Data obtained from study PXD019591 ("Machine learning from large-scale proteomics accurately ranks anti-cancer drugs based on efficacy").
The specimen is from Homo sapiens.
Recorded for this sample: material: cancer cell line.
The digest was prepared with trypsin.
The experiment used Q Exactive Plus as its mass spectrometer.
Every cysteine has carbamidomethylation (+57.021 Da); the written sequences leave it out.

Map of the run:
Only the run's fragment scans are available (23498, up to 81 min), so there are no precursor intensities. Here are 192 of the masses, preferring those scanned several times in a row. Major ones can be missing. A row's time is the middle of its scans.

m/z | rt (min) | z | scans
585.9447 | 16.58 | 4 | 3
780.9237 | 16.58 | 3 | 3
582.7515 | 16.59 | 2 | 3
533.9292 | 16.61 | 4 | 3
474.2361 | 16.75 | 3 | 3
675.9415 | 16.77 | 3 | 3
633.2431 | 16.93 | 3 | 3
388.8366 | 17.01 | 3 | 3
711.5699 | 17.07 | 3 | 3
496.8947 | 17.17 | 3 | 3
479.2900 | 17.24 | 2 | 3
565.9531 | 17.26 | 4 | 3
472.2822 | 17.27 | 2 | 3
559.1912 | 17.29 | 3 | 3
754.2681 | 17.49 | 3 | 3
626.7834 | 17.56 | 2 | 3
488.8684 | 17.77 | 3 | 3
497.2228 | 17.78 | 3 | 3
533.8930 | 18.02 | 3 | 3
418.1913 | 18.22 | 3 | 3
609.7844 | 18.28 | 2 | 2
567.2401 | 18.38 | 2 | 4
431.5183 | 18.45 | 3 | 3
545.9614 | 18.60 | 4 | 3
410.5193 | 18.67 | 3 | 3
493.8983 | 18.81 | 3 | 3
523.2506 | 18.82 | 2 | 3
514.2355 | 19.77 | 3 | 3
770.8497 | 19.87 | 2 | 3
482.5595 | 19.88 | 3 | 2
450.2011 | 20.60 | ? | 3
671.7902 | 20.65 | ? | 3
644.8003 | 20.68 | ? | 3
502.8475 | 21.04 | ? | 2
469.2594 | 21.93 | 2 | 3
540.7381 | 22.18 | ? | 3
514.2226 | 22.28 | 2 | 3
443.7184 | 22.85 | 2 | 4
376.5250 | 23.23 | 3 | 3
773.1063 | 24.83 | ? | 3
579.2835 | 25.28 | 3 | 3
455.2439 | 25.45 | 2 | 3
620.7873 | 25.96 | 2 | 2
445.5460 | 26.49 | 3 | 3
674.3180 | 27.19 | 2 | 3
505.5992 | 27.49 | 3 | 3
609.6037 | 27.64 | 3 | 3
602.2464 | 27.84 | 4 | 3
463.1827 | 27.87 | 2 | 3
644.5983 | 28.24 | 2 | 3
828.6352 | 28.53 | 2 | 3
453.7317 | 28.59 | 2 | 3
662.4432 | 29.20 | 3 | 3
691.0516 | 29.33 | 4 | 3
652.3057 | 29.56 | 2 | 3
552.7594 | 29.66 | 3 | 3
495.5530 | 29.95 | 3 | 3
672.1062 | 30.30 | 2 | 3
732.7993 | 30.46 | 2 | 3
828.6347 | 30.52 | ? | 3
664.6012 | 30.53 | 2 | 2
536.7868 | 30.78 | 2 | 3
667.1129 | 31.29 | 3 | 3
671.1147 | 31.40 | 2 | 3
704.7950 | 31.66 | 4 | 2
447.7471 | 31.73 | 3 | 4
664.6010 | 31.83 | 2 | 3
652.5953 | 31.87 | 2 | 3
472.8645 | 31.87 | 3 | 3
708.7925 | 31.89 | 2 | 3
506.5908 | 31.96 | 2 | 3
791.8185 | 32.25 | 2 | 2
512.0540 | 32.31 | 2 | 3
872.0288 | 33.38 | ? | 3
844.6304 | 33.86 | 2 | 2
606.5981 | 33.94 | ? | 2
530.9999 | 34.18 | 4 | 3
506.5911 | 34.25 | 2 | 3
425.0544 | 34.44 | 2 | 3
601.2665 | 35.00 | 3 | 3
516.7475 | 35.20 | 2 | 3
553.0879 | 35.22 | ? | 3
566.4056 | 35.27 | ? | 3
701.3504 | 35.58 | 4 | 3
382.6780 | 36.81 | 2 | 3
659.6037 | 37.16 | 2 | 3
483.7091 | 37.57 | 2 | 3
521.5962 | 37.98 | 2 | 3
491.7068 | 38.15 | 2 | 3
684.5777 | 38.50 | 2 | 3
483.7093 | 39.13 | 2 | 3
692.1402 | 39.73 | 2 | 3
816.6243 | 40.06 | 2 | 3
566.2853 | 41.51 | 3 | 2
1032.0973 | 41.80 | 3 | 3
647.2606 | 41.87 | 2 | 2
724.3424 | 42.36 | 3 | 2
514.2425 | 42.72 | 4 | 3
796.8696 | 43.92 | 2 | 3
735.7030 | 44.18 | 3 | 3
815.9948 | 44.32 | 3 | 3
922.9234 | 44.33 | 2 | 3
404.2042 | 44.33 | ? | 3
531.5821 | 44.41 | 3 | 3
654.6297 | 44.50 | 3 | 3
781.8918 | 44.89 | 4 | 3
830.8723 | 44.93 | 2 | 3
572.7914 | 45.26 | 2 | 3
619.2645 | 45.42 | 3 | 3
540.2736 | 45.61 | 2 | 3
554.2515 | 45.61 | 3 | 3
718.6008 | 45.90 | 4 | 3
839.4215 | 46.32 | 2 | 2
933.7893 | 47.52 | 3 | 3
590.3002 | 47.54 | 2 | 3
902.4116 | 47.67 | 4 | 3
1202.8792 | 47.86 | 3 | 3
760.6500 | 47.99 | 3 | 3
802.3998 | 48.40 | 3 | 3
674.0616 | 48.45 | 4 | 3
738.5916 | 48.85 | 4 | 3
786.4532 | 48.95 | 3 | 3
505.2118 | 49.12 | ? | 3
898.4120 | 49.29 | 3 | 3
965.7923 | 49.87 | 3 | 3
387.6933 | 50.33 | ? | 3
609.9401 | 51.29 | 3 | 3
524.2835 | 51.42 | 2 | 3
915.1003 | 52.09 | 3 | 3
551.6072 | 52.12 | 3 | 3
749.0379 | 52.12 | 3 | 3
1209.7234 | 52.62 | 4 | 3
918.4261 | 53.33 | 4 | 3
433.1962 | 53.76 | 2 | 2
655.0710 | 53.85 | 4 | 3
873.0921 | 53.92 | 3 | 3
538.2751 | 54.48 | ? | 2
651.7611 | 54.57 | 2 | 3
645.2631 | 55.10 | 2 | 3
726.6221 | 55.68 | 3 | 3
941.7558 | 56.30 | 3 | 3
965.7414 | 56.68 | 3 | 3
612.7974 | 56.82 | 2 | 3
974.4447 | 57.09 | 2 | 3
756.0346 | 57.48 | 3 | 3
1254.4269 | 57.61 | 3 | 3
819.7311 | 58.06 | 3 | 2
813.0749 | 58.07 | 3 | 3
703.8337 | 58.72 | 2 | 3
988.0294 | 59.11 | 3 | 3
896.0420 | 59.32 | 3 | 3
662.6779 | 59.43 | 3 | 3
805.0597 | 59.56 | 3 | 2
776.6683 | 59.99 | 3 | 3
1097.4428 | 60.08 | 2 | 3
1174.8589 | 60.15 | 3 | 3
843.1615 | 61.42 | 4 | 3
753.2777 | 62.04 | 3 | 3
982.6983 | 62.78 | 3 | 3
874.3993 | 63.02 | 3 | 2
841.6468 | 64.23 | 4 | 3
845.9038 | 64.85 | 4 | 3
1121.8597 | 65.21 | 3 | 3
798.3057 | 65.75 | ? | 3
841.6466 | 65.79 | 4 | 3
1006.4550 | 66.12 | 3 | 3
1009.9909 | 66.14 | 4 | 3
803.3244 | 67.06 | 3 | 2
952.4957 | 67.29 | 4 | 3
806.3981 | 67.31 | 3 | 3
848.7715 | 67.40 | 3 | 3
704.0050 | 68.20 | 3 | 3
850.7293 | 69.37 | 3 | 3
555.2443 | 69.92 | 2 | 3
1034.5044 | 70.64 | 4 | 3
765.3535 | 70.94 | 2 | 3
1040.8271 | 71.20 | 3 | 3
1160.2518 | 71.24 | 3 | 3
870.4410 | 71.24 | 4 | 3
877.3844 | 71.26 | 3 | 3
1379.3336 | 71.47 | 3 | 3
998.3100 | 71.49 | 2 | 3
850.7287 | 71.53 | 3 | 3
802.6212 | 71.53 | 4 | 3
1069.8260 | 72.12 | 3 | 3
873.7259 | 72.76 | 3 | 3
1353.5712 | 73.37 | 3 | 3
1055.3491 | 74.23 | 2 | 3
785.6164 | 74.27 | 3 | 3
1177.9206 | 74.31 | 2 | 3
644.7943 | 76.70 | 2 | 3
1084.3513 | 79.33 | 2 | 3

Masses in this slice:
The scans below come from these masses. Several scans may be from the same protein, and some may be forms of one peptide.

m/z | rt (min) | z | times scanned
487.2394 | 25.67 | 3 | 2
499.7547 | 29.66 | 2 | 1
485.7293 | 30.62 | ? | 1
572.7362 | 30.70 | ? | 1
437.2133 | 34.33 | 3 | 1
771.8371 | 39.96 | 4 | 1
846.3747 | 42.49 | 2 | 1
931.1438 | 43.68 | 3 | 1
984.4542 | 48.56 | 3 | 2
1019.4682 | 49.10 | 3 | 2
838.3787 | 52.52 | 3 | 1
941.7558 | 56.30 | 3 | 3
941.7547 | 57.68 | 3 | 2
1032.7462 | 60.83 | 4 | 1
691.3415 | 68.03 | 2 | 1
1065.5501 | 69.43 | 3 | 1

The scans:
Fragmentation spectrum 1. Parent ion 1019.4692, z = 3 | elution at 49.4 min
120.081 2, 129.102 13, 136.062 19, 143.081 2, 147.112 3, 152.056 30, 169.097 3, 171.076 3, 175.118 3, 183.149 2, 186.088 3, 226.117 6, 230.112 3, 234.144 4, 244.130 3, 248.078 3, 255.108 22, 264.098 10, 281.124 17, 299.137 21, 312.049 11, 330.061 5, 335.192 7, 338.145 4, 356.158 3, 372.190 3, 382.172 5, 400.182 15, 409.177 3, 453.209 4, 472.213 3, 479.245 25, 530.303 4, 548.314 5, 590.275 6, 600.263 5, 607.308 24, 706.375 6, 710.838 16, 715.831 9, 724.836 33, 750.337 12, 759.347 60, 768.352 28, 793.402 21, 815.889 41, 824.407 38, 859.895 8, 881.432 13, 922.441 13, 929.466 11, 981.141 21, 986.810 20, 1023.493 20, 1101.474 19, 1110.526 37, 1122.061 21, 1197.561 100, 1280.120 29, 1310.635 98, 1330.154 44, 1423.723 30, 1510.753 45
Interpretation: S(ph)TQTAEDKEEPLHSIISSTESVQGSTSK, probability 60% or ST(ph)QTAEDKEEPLHSIISSTESVQGSTSK, probability 30% or STQT(ph)AEDKEEPLHSIISSTESVQGSTSK, probability 10%
Protein: Heat shock protein 75 kDa, mitochondrial (TRAP1, Q12931)
Identified fragments (best match): y12 1197.561, y13 1310.635, y15 1510.753, y16-NH3++ 815.889, y16++ 824.407, y11 1110.526, b13-H3PO4++ 724.836, y14 1423.723, y24++ 1280.120, b14-H3PO4++ 768.352, y5 479.245, y6 607.308, y8 793.402, b3-H3PO4 299.137, p-H3PO4+++ 986.810, y10 1023.493, b10-H3PO4 1101.474, b4-H3PO4 400.182, b16-H3PO4++ 881.432, y1-H2O 129.102, y9 922.441, y3 335.192, y6-NH3 590.275, y7 706.375, b6-H3PO4 600.263, int(PLHSI) 548.314, y2 234.144, y9-NH3++ 453.209, int(TQ) 230.112, y1 147.112, int(SVQG) 372.190, b2-H3PO4 171.076, int(QG) 186.088, int(DK) 244.130

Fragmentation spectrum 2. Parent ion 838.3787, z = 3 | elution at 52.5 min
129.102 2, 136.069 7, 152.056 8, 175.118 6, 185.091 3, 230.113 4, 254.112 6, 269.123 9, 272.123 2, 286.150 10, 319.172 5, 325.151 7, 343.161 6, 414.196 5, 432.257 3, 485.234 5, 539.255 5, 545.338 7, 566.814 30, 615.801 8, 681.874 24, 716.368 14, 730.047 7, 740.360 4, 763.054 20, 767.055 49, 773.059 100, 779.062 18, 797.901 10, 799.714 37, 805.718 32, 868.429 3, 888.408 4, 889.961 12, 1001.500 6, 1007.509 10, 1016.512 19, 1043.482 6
Interpretation: ERPSS(ph)AIYPSDSFRQS(ph)LLGSR, probability 40% or ERPSS(ph)AIYPSDS(ph)FRQSLLGSR, probability 25% or ERPS(ph)SAIYPSDSFRQS(ph)LLGSR, probability 10% or ERPS(ph)SAIYPSDS(ph)FRQSLLGSR, probability 10%
Protein: Rho guanine nucleotide exchange factor 2 (ARHGEF2, Q92974)
Identified fragments (best match): p-H3PO4+++ 805.718, y10-H3PO4++ 566.814, y13-H3PO4++ 716.368, y16-H3PO4++ 889.961, y14-H3PO4++ 797.901, b2 286.150, b2-NH3 269.123, y10++ 615.801, y5 545.338, y1 175.118, y3 319.172, b5-H3PO4 539.255, y4 432.257

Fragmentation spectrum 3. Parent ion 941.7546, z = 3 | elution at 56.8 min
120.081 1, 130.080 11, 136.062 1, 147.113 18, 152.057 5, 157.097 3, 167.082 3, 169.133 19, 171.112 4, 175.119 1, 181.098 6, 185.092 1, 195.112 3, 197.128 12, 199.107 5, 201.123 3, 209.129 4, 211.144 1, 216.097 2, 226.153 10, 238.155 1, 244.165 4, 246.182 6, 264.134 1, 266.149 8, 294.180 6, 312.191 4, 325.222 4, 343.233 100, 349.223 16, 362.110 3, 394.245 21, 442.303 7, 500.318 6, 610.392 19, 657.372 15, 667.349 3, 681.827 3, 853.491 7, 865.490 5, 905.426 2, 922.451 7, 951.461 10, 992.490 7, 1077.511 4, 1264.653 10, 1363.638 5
Interpretation: KPPAPPS(ph)PVQSQS(ph)PSTNWS(ph)PAVPVK, probability 70% or KPPAPPS(ph)PVQS(ph)QSPSTNWS(ph)PAVPVK, probability 25%
Protein: Serine/arginine repetitive matrix protein 1 (SRRM1, Q8IYB3)
Identified fragments (best match): y3 343.233, b4 394.245, y6 610.392, int(PV-CO) 169.133, y1 147.113, b7-H3PO4 657.372, int(PV) 197.128, y12-H3PO4 1264.653, b2 226.153, b9 951.461, int(PPA) 266.149, b9-H3PO4 853.491, y4 442.303, y2 246.182, b13-H3PO4 1363.638, y8-H3PO4 865.490, y3-H2O 325.222, y9 1077.511, int(AV) 171.112, b2-NH3 209.129, y12++ 681.827, int(PPS(ph)) 362.110, int(PP) 195.112, int(PS-H2O) 167.082, int(PS-CO) 157.097, int(QS) 216.097, int(PS) 185.092

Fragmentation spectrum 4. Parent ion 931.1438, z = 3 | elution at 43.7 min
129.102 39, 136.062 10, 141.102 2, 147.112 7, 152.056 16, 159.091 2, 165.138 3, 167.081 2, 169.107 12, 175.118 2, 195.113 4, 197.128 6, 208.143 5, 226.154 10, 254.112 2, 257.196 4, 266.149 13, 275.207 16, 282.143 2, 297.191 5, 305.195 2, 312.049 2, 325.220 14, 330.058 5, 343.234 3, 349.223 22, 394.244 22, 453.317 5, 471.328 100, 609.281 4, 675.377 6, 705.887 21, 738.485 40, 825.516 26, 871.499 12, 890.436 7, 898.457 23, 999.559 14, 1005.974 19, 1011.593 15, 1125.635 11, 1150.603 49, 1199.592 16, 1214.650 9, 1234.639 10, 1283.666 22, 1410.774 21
Interpretation: KPPAPPSPVQSQS(ph)PSTNWSPAVPVKK, probability 95%
Protein: Serine/arginine repetitive matrix protein 1 (SRRM1, Q8IYB3)
Identified fragments: y4 471.328, y22-H3PO4++ 1150.603, y7 738.485, y1-H2O 129.102, y8 825.516, b13-H3PO4 1283.666, b4 394.244, y13 1410.774, y13++ 705.887, y22++ 1199.592, y2 275.207, y9 1011.593, int(PVK) 325.220, b10 999.559, int(PPA) 266.149, b9 871.499, y10 1125.635, b2 226.154, y24-H3PO4++ 1234.639, b12 1214.650, y1 147.112, int(PV) 197.128, b7 675.377, y4-H2O 453.317, b2-H2O 208.143, y2-H2O 257.196, int(PP) 195.113, b3-H2O 305.195, int(PPS) 282.143, imm. W 159.091

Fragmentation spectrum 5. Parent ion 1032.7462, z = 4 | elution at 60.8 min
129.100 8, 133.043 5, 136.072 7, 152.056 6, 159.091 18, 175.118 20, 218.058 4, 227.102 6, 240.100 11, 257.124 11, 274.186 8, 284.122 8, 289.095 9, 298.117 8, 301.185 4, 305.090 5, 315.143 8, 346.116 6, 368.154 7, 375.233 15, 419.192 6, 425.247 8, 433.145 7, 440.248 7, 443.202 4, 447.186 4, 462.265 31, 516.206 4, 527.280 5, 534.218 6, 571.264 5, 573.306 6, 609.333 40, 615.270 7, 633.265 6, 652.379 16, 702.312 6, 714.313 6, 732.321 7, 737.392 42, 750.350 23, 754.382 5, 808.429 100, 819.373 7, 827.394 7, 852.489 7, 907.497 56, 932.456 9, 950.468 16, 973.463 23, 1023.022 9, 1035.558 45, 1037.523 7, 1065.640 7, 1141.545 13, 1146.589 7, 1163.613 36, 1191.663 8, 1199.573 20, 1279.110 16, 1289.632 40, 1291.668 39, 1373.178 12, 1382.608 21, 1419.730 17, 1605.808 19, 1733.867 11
Interpretation: KQS(ph)VNISLSGCQPAPEGYSPTLQWQQQQVAQFSTVR, probability 99%
Protein: Gem-associated protein 2 (GEMIN2, O14893)
Identified fragments: y7 808.429, y8 907.497, y9 1035.558, y6 737.392, y5 609.333, y22++ 1289.632, y11 1291.668, y10 1163.613, y4 462.265, b6 750.350, b12 1382.608, y1 175.118, y13 1605.808, imm. W 159.091, y12 1419.730, b6-H3PO4 652.379, b8 950.468, y3 375.233, int(QQ) 257.124, y14 1733.867, int(CQ) 289.095, b8-H2O 932.456, y17++ 1023.022, int(QW) 315.143, int(PEG) 284.122, b4-H3PO4 425.247, y2 274.186, int(SGCQ) 433.145, b7-H2O 819.373, y10-NH3 1146.589, int(PTLQ) 440.248, b8-H3PO4 852.489, int(PE) 227.102, y10-H2O++ 573.306, int(GCQ) 346.116, int(PEGYS) 534.218, b7++ 419.192, int(SGC) 305.090, int(PTLQWQ) 754.382, int(QWQQ) 571.264, imm. C(cam) 133.043, int(GC) 218.058, int(PEGY) 447.186, int(QWQ) 443.202

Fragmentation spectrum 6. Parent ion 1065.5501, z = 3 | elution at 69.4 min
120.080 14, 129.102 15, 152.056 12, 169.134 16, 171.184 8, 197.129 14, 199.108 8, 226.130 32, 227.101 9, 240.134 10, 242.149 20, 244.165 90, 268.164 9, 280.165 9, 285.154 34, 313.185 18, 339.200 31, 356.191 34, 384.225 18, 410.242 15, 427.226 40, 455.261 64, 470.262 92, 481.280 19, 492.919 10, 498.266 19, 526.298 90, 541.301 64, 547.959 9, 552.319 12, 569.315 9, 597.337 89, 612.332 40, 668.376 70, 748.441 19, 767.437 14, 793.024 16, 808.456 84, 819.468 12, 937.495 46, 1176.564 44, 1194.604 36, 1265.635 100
Interpretation: AVAAAAAAAVT(ph)PAAIAAATTTLAQEEPVAAPEPK, probability 55% or AVAAAAAAAVTPAAIAAATT(ph)TLAQEEPVAAPEPK, probability 15% or AVAAAAAAAVTPAAIAAAT(ph)TTLAQEEPVAAPEPK, probability 10% or AVAAAAAAAVTPAAIAAATTT(ph)LAQEEPVAAPEPK, probability 5%
Protein: Serine/arginine repetitive matrix protein 1 (SRRM1, Q8IYB3)
Identified fragments (best match): y12 1265.635, y4 470.262, y2 244.165, b7 526.298, b8 597.337, y8 808.456, b9 668.376, y5 541.301, b6 455.261, y9 937.495, y6 612.332, y11 1194.604, int(AAAA) 285.154, int(PVAA) 339.200, b3 242.149, b4 313.185, b5 384.225, int(PV-CO) 169.134, y1-H2O 129.102, int(PV) 197.129, b10 767.437, int(PAA) 240.134, int(EP) 227.101, int(PVA) 268.164, int(EP-CO) 199.108

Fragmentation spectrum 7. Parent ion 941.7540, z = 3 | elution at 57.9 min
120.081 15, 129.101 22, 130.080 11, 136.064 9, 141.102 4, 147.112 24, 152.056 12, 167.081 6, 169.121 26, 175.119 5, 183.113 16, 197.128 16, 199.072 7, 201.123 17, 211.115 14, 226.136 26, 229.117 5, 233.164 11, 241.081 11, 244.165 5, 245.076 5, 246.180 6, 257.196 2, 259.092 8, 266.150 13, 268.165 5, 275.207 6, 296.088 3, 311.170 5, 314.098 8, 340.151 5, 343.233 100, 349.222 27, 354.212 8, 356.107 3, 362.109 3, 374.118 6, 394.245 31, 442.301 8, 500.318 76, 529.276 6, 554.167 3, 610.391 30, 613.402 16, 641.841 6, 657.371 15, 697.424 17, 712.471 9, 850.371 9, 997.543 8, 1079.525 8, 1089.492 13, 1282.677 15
Interpretation: KPPAPPS(ph)PVQS(ph)QS(ph)PSTNWSPAVPVK, probability 85%
Protein: Serine/arginine repetitive matrix protein 1 (SRRM1, Q8IYB3)
Identified fragments: y3 343.233, b4 394.245, y6 610.391, y1 147.112, y1-H2O 129.101, y7 697.424, b7-H3PO4 657.371, y12 1282.677, int(PPA) 266.150, y4 442.301, y9 997.543, b10 1079.525, y2 246.180, y12++ 641.841, int(PAV) 268.165, int(PPS(ph)) 362.109

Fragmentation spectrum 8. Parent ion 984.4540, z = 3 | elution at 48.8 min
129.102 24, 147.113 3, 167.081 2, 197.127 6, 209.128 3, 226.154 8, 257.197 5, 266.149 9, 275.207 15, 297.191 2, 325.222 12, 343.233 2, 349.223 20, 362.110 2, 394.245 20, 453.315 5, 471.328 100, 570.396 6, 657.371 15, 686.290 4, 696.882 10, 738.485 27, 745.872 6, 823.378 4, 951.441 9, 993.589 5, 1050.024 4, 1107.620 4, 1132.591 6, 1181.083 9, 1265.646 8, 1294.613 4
Compared with scan 4, the neutral mass is about 159.93 Da heavier. Recurring here: scan 4's b2, b4, y1, y2, y4 and y7.
Interpretation: KPPAPPS(ph)PVQSQS(ph)PSTNWS(ph)PAVPVKK, probability 85%
Protein: Serine/arginine repetitive matrix protein 1 (SRRM1, Q8IYB3)
Identified fragments: y4 471.328, y7 738.485, y1-H2O 129.102, b4 394.245, y2 275.207, b7-H3PO4 657.371, int(PVK) 325.222, y13-H3PO4++ 696.882, int(PPA) 266.149, b2 226.154, y5 570.396, int(PV) 197.127, y13++ 745.872, y4-H2O 453.315, y2-H2O 257.197, y9-H3PO4 993.589, b12 1294.613, int(PPS(ph)PVQ) 686.290, y19-H3PO4++ 1050.024, y10-H3PO4 1107.620, y1 147.113, b2-NH3 209.128, int(PPS(ph)) 362.110

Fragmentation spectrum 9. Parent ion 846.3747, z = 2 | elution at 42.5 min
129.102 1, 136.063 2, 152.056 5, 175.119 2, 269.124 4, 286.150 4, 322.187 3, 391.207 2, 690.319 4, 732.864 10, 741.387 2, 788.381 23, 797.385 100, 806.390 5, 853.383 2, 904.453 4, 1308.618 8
Interpretation: ERPSSAIYPSDS(ph)FR, probability 70% or ERPSSAIYPS(ph)DSFR, probability 25%
Protein: Rho guanine nucleotide exchange factor 2 (ARHGEF2, Q92974)
Identified fragments (best match): p-H3PO4++ 797.385, y13-H3PO4++ 732.864, y12-H3PO4 1308.618, b8 904.453, y6-H3PO4 690.319, b2-NH3 269.124, b2 286.150, y2 322.187, y1 175.119, y3-H3PO4 391.207, y7-H3PO4 853.383, b7 741.387

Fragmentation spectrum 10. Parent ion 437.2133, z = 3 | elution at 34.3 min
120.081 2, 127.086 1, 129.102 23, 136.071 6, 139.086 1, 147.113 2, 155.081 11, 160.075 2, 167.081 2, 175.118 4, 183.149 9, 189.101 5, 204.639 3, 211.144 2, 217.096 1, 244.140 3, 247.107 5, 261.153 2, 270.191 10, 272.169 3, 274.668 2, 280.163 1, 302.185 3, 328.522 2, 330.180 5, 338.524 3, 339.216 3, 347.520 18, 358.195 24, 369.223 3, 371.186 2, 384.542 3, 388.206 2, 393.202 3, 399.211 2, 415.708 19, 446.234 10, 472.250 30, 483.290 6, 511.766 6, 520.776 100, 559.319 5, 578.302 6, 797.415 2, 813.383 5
Interpretation: no peptide assigned

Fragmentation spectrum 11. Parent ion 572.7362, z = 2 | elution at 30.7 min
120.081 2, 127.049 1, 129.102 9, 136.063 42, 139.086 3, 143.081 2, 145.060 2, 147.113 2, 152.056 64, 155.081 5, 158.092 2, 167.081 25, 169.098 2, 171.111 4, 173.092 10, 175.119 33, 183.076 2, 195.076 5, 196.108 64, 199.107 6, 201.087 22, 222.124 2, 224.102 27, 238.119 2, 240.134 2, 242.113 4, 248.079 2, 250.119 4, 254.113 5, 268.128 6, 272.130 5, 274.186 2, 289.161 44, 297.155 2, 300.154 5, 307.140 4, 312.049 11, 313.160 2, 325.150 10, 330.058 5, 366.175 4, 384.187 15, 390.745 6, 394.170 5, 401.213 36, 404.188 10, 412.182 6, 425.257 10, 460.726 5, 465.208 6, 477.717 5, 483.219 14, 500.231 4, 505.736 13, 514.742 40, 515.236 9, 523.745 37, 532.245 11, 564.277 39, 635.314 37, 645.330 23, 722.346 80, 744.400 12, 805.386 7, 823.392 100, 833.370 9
Interpretation: GS(ph)PTSAYPER, probability 99%
Protein: Protein FAM83H (FAM83H, Q6ZRV2)
Identified fragments: y7 823.392, y6 722.346, y4 564.277, y5 635.314, p-H3PO4++ 523.745, y3 401.213, y1 175.119, b3-H3PO4 224.102, y3-NH3 384.187, b6-H3PO4 483.219, b4-H3PO4 325.150, y7-H2O 805.386, b5-H3PO4 412.182, int(PT) 199.107, y8++ 460.726, int(PT-CO) 171.111, y1-NH3 158.092, b2-H3PO4 127.049

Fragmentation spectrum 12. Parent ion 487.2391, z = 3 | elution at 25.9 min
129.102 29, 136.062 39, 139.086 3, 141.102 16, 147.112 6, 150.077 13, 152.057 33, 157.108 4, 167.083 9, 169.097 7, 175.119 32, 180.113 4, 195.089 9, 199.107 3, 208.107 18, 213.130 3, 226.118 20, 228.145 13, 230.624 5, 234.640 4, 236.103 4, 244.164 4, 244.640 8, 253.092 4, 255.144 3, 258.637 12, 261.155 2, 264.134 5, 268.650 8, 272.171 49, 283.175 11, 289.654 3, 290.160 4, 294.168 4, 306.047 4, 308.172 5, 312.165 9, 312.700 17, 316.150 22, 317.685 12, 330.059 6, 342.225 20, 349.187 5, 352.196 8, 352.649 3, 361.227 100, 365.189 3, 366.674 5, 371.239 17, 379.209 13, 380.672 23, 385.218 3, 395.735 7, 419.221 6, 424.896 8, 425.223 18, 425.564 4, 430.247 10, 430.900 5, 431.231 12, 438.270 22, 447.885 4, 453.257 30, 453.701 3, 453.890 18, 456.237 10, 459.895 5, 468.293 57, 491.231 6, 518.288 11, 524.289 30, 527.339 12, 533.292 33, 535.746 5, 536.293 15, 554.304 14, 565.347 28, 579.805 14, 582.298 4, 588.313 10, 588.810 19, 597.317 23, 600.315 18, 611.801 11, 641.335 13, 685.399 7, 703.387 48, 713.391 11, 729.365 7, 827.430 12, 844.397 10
Interpretation: RAPQTSSS(ph)PPPVR, probability 95%
Protein: Serine/arginine repetitive matrix protein 1 (SRRM1, Q8IYB3)
Identified fragments: y4 468.293, y1 175.119, b4 453.257, y5 565.347, y3 371.239, b5-H2O 536.293, b5 554.304, b2 228.145, b6 641.335, y6-H3PO4++ 317.685, y5++ 283.175, b6-H2O++ 312.165, b5-H2O++ 268.650, b3-NH3 308.172, y6++ 366.674, y1-H2O 157.108, y8++ 453.701

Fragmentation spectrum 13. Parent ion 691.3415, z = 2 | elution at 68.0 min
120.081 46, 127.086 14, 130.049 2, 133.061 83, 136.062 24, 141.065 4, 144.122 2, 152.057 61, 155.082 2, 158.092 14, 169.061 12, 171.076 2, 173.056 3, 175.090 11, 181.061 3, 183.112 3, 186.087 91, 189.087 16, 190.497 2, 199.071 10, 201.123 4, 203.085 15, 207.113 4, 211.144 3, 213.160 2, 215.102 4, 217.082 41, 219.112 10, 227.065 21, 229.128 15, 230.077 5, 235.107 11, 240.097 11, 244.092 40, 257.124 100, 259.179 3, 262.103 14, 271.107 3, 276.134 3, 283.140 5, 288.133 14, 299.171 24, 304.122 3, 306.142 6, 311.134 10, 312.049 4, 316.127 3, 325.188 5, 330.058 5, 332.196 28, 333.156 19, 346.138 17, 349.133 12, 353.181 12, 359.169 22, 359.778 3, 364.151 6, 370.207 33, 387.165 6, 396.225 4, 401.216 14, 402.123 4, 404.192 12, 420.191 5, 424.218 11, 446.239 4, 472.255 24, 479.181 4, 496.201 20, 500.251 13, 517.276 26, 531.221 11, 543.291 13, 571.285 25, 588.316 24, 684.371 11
Interpretation: NAALFALGQFSEN, probability 99%
Protein: Importin-4 (IPO4, Q8TEX9)
Identified fragments: b3 257.124, b2 186.087, y1 133.061, imm. F 120.081, int(SE) 217.082, y2-H2O 244.092, b4 370.207, int(ALF) 332.196, b5 517.276, b6-NH3 571.285, b6 588.316, int(LGQ) 299.171, y4 496.201, int(GQF) 333.156, int(FSE-H2O) 346.138, int(SE-CO) 189.087, a3 229.128, y2 262.103, a2 158.092, b5-NH3 500.251, b4-NH3 353.181, y3 349.133, b2-NH3 169.061, b7-NH3 684.371, int(FS) 235.107, b3-NH3 240.097, int(SE-H2O) 199.071, int(FA) 219.112, int(FSE) 364.151, y4-NH3 479.181, int(LGQF) 446.239, int(FS-CO) 207.113, int(QF) 276.134

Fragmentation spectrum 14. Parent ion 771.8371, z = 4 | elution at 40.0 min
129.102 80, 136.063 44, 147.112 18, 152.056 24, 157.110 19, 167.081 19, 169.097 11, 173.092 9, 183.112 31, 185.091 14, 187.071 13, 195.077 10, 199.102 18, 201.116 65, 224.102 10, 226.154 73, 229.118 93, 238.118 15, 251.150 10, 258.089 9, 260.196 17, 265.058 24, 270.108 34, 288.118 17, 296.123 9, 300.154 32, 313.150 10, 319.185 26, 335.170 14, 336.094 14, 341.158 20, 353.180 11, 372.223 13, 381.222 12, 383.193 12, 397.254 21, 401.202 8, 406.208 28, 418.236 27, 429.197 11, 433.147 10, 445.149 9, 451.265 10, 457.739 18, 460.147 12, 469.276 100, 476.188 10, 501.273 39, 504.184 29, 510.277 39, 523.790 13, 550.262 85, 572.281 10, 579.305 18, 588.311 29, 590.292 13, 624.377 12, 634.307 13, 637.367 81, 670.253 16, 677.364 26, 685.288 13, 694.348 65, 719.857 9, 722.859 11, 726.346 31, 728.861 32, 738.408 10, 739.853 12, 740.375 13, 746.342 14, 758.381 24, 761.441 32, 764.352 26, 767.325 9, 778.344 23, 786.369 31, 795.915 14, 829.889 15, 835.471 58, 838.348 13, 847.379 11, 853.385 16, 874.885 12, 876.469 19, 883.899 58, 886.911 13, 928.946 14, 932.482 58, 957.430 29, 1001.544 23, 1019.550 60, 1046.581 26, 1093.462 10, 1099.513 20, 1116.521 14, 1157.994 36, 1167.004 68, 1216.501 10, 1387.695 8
Interpretation: LDAEPKPCSDTNSDS(ph)PDEGLDHNIHIK, probability 98%
Protein: Zinc finger protein Rlf (RLF, Q13129)
Identified fragments: b2 229.118, y1-H2O 129.102, y21-H3PO4++ 1167.004, y12++ 694.348, b3 300.154, y13-H3PO4++ 728.861, y6 761.441, y14-H3PO4++ 786.369, y10++ 588.311, y9 1046.581, y3 397.254, y7 876.469, y1 147.112, y10-H2O++ 579.305, y2 260.196, y15-H3PO4++ 829.889, y16-H3PO4++ 886.911, y9++ 523.790, y6++ 381.222, y5 624.377, int(PCSD) 460.147, b4 429.197, p-H2O++++ 767.325, y12 1387.695, a4 401.202

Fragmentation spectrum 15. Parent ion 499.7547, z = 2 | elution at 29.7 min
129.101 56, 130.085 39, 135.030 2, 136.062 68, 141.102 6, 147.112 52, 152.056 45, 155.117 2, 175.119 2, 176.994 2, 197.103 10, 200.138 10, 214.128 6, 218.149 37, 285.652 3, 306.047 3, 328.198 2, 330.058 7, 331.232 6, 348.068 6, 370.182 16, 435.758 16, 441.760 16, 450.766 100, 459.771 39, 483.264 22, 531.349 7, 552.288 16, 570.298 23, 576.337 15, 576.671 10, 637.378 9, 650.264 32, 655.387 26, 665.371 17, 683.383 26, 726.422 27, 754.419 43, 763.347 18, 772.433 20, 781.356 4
Interpretation: GRSS(ph)LSLAK, probability 60% or GRS(ph)SLSLAK, probability 35%
Protein: Rho guanine nucleotide exchange factor 2 (ARHGEF2, Q92974)
Identified fragments (best match): p-H3PO4++ 450.766, y1-H2O 129.101, y1 147.112, b8-H3PO4 754.419, y1-NH3 130.085, y2 218.149, b6-H2O 650.264, b7-H3PO4 683.383, b6-H3PO4 570.298, b5-H3PO4 483.264, b7-H2O 763.347, b4-H3PO4 370.182, b2-NH3 197.103, y2-H2O 200.138, y5 531.349, y3 331.232, b2 214.128, b7 781.356, b6-H3PO4++ 285.652

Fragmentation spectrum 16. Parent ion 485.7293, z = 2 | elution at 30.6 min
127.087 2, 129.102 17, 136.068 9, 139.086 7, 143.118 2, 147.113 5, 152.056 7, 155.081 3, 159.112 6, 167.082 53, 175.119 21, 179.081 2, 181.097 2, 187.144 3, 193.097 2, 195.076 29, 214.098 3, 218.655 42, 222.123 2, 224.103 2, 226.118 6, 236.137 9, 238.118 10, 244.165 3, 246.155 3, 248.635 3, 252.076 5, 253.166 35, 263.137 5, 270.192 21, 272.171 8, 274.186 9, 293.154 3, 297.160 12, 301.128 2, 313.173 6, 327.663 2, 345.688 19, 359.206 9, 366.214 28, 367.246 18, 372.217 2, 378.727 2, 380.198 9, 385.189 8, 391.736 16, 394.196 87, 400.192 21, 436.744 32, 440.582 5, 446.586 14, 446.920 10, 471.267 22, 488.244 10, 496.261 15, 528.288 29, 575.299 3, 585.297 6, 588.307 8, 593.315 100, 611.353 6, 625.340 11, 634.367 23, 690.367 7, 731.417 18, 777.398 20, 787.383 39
Interpretation: LS(ph)PPHSPR, probability 98%
Protein: Rho guanine nucleotide exchange factor 2 (ARHGEF2, Q92974)
Identified fragments: y5 593.315, p-H3PO4++ 436.744, y1 175.119, y6++ 345.688, y4 496.261, y5++ 297.160, y3 359.206, y7-H3PO4++ 380.198, y2 272.171, y6 690.367, y5-H2O 575.299, y4++ 248.635

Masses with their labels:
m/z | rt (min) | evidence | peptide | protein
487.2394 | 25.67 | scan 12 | RAPQTSSS(ph)PPPVR | SRRM1
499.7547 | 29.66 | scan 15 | GRSS(ph)LSLAK (site uncertain) | ARHGEF2
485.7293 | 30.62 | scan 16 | LS(ph)PPHSPR | ARHGEF2
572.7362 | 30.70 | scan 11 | GS(ph)PTSAYPER | FAM83H
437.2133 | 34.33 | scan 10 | not assigned | -
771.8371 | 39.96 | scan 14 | LDAEPKPCSDTNSDS(ph)PDEGLDHNIHIK | RLF
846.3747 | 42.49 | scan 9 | ERPSSAIYPSDS(ph)FR (site uncertain) | ARHGEF2
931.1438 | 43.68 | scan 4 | KPPAPPSPVQSQS(ph)PSTNWSPAVPVKK | SRRM1
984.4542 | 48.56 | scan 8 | KPPAPPS(ph)PVQSQS(ph)PSTNWS(ph)PAVPVKK | SRRM1
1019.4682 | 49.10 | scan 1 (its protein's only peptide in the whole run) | S(ph)TQTAEDKEEPLHSIISSTESVQGSTSK (site uncertain) | TRAP1 (rests on one peptide)
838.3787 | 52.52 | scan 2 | ERPSS(ph)AIYPSDSFRQS(ph)LLGSR (site uncertain) | ARHGEF2
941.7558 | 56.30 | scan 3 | KPPAPPS(ph)PVQSQS(ph)PSTNWS(ph)PAVPVK (site uncertain) | SRRM1
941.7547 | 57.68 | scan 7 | KPPAPPS(ph)PVQS(ph)QS(ph)PSTNWSPAVPVK | SRRM1
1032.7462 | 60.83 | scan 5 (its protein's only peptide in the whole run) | KQS(ph)VNISLSGCQPAPEGYSPTLQWQQQQVAQFSTVR | GEMIN2 (rests on one peptide)
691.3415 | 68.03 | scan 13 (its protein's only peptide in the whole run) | NAALFALGQFSEN | IPO4 (rests on one peptide)
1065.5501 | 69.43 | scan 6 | AVAAAAAAAVT(ph)PAAIAAATTTLAQEEPVAAPEPK (site uncertain) | SRRM1

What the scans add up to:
- Scans 2, 9, 15 and 16: 4 peptides of Rho guanine nucleotide exchange factor 2 (ARHGEF2, Q92974). These scans cover residues 118-138, 140-148 and 955-962 of its 986 residues.
- Scans 3, 4, 6, 7, 8 and 12: 4 peptides of Serine/arginine repetitive matrix protein 1 (SRRM1, Q8IYB3). These scans cover residues 689-701, 763-788 and 836-869 of its 904 residues.